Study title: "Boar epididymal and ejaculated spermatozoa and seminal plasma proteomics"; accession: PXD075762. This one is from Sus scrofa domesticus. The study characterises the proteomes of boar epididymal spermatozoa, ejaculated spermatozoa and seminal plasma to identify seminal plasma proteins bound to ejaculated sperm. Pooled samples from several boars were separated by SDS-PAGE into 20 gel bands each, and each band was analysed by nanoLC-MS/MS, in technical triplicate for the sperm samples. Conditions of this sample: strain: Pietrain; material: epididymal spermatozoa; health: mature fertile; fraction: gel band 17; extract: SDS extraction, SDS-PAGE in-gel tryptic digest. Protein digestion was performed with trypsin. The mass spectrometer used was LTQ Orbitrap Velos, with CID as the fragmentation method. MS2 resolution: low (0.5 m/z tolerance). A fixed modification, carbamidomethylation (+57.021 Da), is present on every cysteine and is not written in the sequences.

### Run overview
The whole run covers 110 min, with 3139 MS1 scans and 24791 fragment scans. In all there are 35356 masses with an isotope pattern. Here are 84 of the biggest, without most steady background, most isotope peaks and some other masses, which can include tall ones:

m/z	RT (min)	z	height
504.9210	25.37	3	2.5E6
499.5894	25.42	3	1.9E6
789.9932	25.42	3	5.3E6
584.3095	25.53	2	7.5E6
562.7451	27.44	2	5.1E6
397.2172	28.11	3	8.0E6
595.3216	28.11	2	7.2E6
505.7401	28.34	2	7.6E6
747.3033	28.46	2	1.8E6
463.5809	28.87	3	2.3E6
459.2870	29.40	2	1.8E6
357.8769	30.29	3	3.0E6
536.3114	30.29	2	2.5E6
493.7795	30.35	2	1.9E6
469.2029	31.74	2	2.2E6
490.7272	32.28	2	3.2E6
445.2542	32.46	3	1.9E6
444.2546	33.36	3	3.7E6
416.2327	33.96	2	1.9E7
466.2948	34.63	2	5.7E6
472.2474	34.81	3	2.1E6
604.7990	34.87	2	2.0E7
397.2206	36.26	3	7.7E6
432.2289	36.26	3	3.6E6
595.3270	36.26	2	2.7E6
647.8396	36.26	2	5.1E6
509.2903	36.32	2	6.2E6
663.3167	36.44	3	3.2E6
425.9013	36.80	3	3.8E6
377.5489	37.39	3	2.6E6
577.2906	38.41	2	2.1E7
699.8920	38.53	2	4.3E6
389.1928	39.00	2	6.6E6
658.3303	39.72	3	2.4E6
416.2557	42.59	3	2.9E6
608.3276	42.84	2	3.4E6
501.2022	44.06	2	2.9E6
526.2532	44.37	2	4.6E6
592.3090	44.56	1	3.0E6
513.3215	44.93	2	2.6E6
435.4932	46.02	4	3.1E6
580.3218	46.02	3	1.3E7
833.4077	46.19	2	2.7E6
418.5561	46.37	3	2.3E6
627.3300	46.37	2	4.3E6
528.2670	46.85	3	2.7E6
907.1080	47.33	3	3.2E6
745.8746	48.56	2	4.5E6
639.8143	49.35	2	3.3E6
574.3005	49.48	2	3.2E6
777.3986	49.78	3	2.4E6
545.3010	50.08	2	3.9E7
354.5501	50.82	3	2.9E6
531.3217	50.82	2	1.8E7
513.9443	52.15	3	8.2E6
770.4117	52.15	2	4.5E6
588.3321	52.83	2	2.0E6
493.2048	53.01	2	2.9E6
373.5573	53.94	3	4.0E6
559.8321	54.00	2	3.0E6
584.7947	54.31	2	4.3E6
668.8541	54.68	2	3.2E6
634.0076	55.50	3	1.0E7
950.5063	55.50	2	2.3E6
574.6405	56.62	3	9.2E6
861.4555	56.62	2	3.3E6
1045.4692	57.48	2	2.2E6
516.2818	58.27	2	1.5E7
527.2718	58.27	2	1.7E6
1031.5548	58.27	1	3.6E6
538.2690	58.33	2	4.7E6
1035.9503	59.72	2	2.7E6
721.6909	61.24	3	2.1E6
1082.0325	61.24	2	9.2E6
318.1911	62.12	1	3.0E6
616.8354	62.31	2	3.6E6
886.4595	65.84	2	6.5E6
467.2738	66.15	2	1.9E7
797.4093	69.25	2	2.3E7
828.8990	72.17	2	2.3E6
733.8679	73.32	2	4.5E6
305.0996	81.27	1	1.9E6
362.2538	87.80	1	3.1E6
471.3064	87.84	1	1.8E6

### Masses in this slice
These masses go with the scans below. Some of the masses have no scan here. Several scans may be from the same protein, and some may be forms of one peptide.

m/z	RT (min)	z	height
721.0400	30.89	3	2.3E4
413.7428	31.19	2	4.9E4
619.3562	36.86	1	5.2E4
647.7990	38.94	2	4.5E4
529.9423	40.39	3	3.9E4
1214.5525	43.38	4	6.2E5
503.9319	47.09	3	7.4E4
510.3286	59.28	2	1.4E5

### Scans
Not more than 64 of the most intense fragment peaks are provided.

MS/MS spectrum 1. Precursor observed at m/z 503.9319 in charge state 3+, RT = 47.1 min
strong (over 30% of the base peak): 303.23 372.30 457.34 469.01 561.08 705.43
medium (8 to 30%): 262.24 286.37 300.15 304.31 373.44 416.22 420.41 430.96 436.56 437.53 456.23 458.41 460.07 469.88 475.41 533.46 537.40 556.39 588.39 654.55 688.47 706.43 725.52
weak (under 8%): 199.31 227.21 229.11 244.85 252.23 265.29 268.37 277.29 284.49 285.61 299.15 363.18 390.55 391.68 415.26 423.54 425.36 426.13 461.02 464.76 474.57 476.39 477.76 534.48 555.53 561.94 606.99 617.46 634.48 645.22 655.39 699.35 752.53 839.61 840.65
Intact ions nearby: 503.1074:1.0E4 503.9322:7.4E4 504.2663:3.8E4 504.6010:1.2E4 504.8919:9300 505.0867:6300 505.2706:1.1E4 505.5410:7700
Peptide call: EFLIAPNHLGDQR - confident
From: Maestro heat like repeat family member 2B (MROH2B, A0A4X1T1L3)
What each peak is:
- 277.29: b_2
- 303.23: y_2
- 372.30: b_3-H2O
- 373.44: b_3-H2O iso1
- 420.41: y_7++
- 457.34: y_4-H2O
- 458.41: y_4-H2O iso1
- 460.07: y_8-H2O++
- 469.01: y_8++
- 475.41: y_4
- 476.39: y_4 iso1
- 556.39: b_5-H2O
- 561.08: y_10++
- 588.39: y_5
- 617.46: y_11++
- 725.52: y_6
- 839.61: y_7
- 840.65: y_7 iso1

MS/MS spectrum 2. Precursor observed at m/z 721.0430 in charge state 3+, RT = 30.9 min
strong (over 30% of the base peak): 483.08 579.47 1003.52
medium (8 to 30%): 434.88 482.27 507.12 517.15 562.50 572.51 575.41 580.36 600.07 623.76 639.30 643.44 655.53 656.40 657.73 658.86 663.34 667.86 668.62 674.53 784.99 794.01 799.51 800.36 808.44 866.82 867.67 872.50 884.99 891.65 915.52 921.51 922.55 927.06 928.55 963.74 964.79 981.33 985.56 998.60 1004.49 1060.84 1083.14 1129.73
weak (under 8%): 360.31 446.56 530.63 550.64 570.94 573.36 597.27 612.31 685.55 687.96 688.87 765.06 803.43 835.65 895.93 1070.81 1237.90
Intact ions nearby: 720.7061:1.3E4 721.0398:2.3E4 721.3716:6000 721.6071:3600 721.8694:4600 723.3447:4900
Peptide call: ADSREDEISPPPPNPVVKGR at M+1 - fairly confident
From: cAMP-dependent protein kinase type I-alpha regulatory subunit (PRKAR1A, P07802)
What each peak is:
- 360.31: y_3
- 579.47: y_11++
- 655.53: y_6
- 656.40: b_6-H2O
- 674.53: b_6
- 803.43: b_7
- 866.82: y_8
- 963.74: y_9
- 985.56: b_9-H2O
- 1003.52: b_9
- 1004.49: b_9 iso1
- 1060.84: y_10

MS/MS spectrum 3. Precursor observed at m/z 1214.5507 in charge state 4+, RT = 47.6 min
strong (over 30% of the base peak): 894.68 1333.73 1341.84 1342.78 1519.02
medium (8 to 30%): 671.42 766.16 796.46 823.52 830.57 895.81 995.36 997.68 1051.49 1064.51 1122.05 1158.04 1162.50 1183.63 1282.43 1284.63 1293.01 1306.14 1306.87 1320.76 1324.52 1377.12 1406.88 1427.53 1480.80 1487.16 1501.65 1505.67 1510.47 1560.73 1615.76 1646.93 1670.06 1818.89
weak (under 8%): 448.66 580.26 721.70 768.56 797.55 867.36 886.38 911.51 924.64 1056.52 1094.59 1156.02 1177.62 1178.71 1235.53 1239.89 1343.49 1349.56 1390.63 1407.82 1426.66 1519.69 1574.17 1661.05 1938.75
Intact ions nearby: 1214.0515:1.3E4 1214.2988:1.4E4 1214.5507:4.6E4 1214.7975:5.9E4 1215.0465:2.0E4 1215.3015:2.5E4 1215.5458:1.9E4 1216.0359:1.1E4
Peptide call: none found

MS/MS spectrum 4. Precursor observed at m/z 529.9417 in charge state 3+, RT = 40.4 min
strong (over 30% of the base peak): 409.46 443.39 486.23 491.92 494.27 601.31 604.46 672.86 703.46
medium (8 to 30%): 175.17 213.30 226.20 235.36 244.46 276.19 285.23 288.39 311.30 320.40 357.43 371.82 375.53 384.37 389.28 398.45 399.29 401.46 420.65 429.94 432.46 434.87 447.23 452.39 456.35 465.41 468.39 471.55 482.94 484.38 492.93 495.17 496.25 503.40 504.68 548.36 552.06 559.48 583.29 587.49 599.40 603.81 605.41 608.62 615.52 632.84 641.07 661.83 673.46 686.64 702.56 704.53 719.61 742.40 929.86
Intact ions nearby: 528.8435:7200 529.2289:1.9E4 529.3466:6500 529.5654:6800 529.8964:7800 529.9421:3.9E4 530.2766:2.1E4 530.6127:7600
Peptide call: DKEIDFHVTQSLR - confident
From: Maestro heat like repeat family member 2B (MROH2B, A0A4X1T1L3)
What each peak is:
- 175.17: y_1
- 226.20: b_2-H2O
- 288.39: y_2
- 443.39: b_7++
- 468.39: b_4-H2O
- 486.23: b_4
- 491.92: y_12+++
- 494.27: y_8++
- 503.40: y_4
- 552.06: y_9++
- 583.29: b_5-H2O
- 601.31: b_5
- 604.46: y_5
- 605.41: y_5 iso1
- 608.62: y_10++
- 672.86: y_11++
- 703.46: y_6
- 704.53: y_6 iso1

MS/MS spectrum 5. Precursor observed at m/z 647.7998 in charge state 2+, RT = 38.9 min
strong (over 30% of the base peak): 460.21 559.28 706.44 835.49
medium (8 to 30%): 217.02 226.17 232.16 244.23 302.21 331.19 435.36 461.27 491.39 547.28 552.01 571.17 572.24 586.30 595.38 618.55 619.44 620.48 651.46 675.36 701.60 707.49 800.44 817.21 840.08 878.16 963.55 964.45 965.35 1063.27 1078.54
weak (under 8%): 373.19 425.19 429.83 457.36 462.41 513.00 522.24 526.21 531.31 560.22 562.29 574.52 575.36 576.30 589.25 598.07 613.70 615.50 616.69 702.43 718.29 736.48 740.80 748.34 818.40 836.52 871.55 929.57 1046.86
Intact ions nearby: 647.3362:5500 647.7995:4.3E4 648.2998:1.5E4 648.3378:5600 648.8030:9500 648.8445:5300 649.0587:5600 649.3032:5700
Peptide call: SENEEFVEVGR - confident
From: cAMP-dependent protein kinase type I-alpha regulatory subunit (PRKAR1A, P07802)
What each peak is:
- 217.02: b_2
- 232.16: y_2
- 331.19: b_3 or y_3
- 460.21: b_4 or y_4
- 559.28: y_5
- 560.22: y_5 iso1
- 571.17: b_5-H2O
- 572.24: b_5-NH3
- 589.25: b_5
- 706.44: y_6
- 707.49: y_6 iso1
- 718.29: b_6-H2O
- 835.49: y_7
- 836.52: y_7 iso1
- 964.45: y_8 or b_8
- 1078.54: y_9

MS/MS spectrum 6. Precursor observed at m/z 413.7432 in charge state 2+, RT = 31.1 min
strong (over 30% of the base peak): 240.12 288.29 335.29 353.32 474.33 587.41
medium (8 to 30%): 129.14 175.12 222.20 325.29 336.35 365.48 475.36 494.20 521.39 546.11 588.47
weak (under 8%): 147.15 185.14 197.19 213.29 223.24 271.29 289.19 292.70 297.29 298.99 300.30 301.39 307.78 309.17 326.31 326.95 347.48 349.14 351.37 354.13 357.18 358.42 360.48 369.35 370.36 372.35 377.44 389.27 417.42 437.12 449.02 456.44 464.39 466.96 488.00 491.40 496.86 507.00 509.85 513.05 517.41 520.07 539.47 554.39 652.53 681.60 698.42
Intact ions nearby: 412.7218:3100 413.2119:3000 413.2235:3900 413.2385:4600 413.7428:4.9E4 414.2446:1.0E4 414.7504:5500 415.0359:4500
Peptide call: [-17.0265]-QKLGELR - confident
From: Huntingtin-interacting protein 1 (HIP1, A0A0B8RZH9)
What each peak is:
- 175.12: y_1
- 222.20: b_2-H2O
- 240.12: b_2
- 288.29: y_2
- 325.29: a_3
- 335.29: b_3-H2O
- 353.32: b_3
- 354.13: b_3 iso1
- 417.42: y_3
- 474.33: y_4
- 475.36: y_4 iso1
- 521.39: b_5-H2O
- 587.41: y_5
- 588.47: y_5 iso1

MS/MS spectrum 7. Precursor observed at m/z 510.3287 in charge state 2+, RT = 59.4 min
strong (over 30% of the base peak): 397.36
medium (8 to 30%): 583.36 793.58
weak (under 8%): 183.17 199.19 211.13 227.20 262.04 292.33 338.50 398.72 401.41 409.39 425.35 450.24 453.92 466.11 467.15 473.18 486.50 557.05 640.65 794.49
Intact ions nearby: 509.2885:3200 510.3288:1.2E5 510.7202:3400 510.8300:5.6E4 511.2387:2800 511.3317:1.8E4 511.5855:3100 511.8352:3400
Peptide call: LLPLPPLEK - fairly confident
From: Maestro heat like repeat family member 2B (MROH2B, A0A4X1T1L3)
What each peak is:
- 199.19: a_2
- 227.20: b_2
- 397.36: y_7++
- 453.92: y_8++
- 583.36: y_5
- 793.58: y_7
- 794.49: y_7 iso1

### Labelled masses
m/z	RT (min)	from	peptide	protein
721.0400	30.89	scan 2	ADSREDEISPPPPNPVVKGR at M+1	PRKAR1A
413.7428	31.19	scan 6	[-17.0265]-QKLGELR	HIP1
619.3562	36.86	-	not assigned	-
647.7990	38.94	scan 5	SENEEFVEVGR	PRKAR1A
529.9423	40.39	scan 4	DKEIDFHVTQSLR	MROH2B
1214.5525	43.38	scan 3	not assigned	-
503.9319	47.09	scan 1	EFLIAPNHLGDQR	MROH2B
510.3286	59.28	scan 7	LLPLPPLEK	MROH2B

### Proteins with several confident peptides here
- Scans 1, 4 and 7: 3 peptides of Maestro heat like repeat family member 2B (MROH2B, A0A4X1T1L3). These scans cover residues 243-255, 638-650 and 836-844 of its 1586 residues.
- Scans 2 and 5: 2 peptides of cAMP-dependent protein kinase type I-alpha regulatory subunit (PRKAR1A, P07802). These scans cover residues 74-93 and 306-316 of its 380 residues.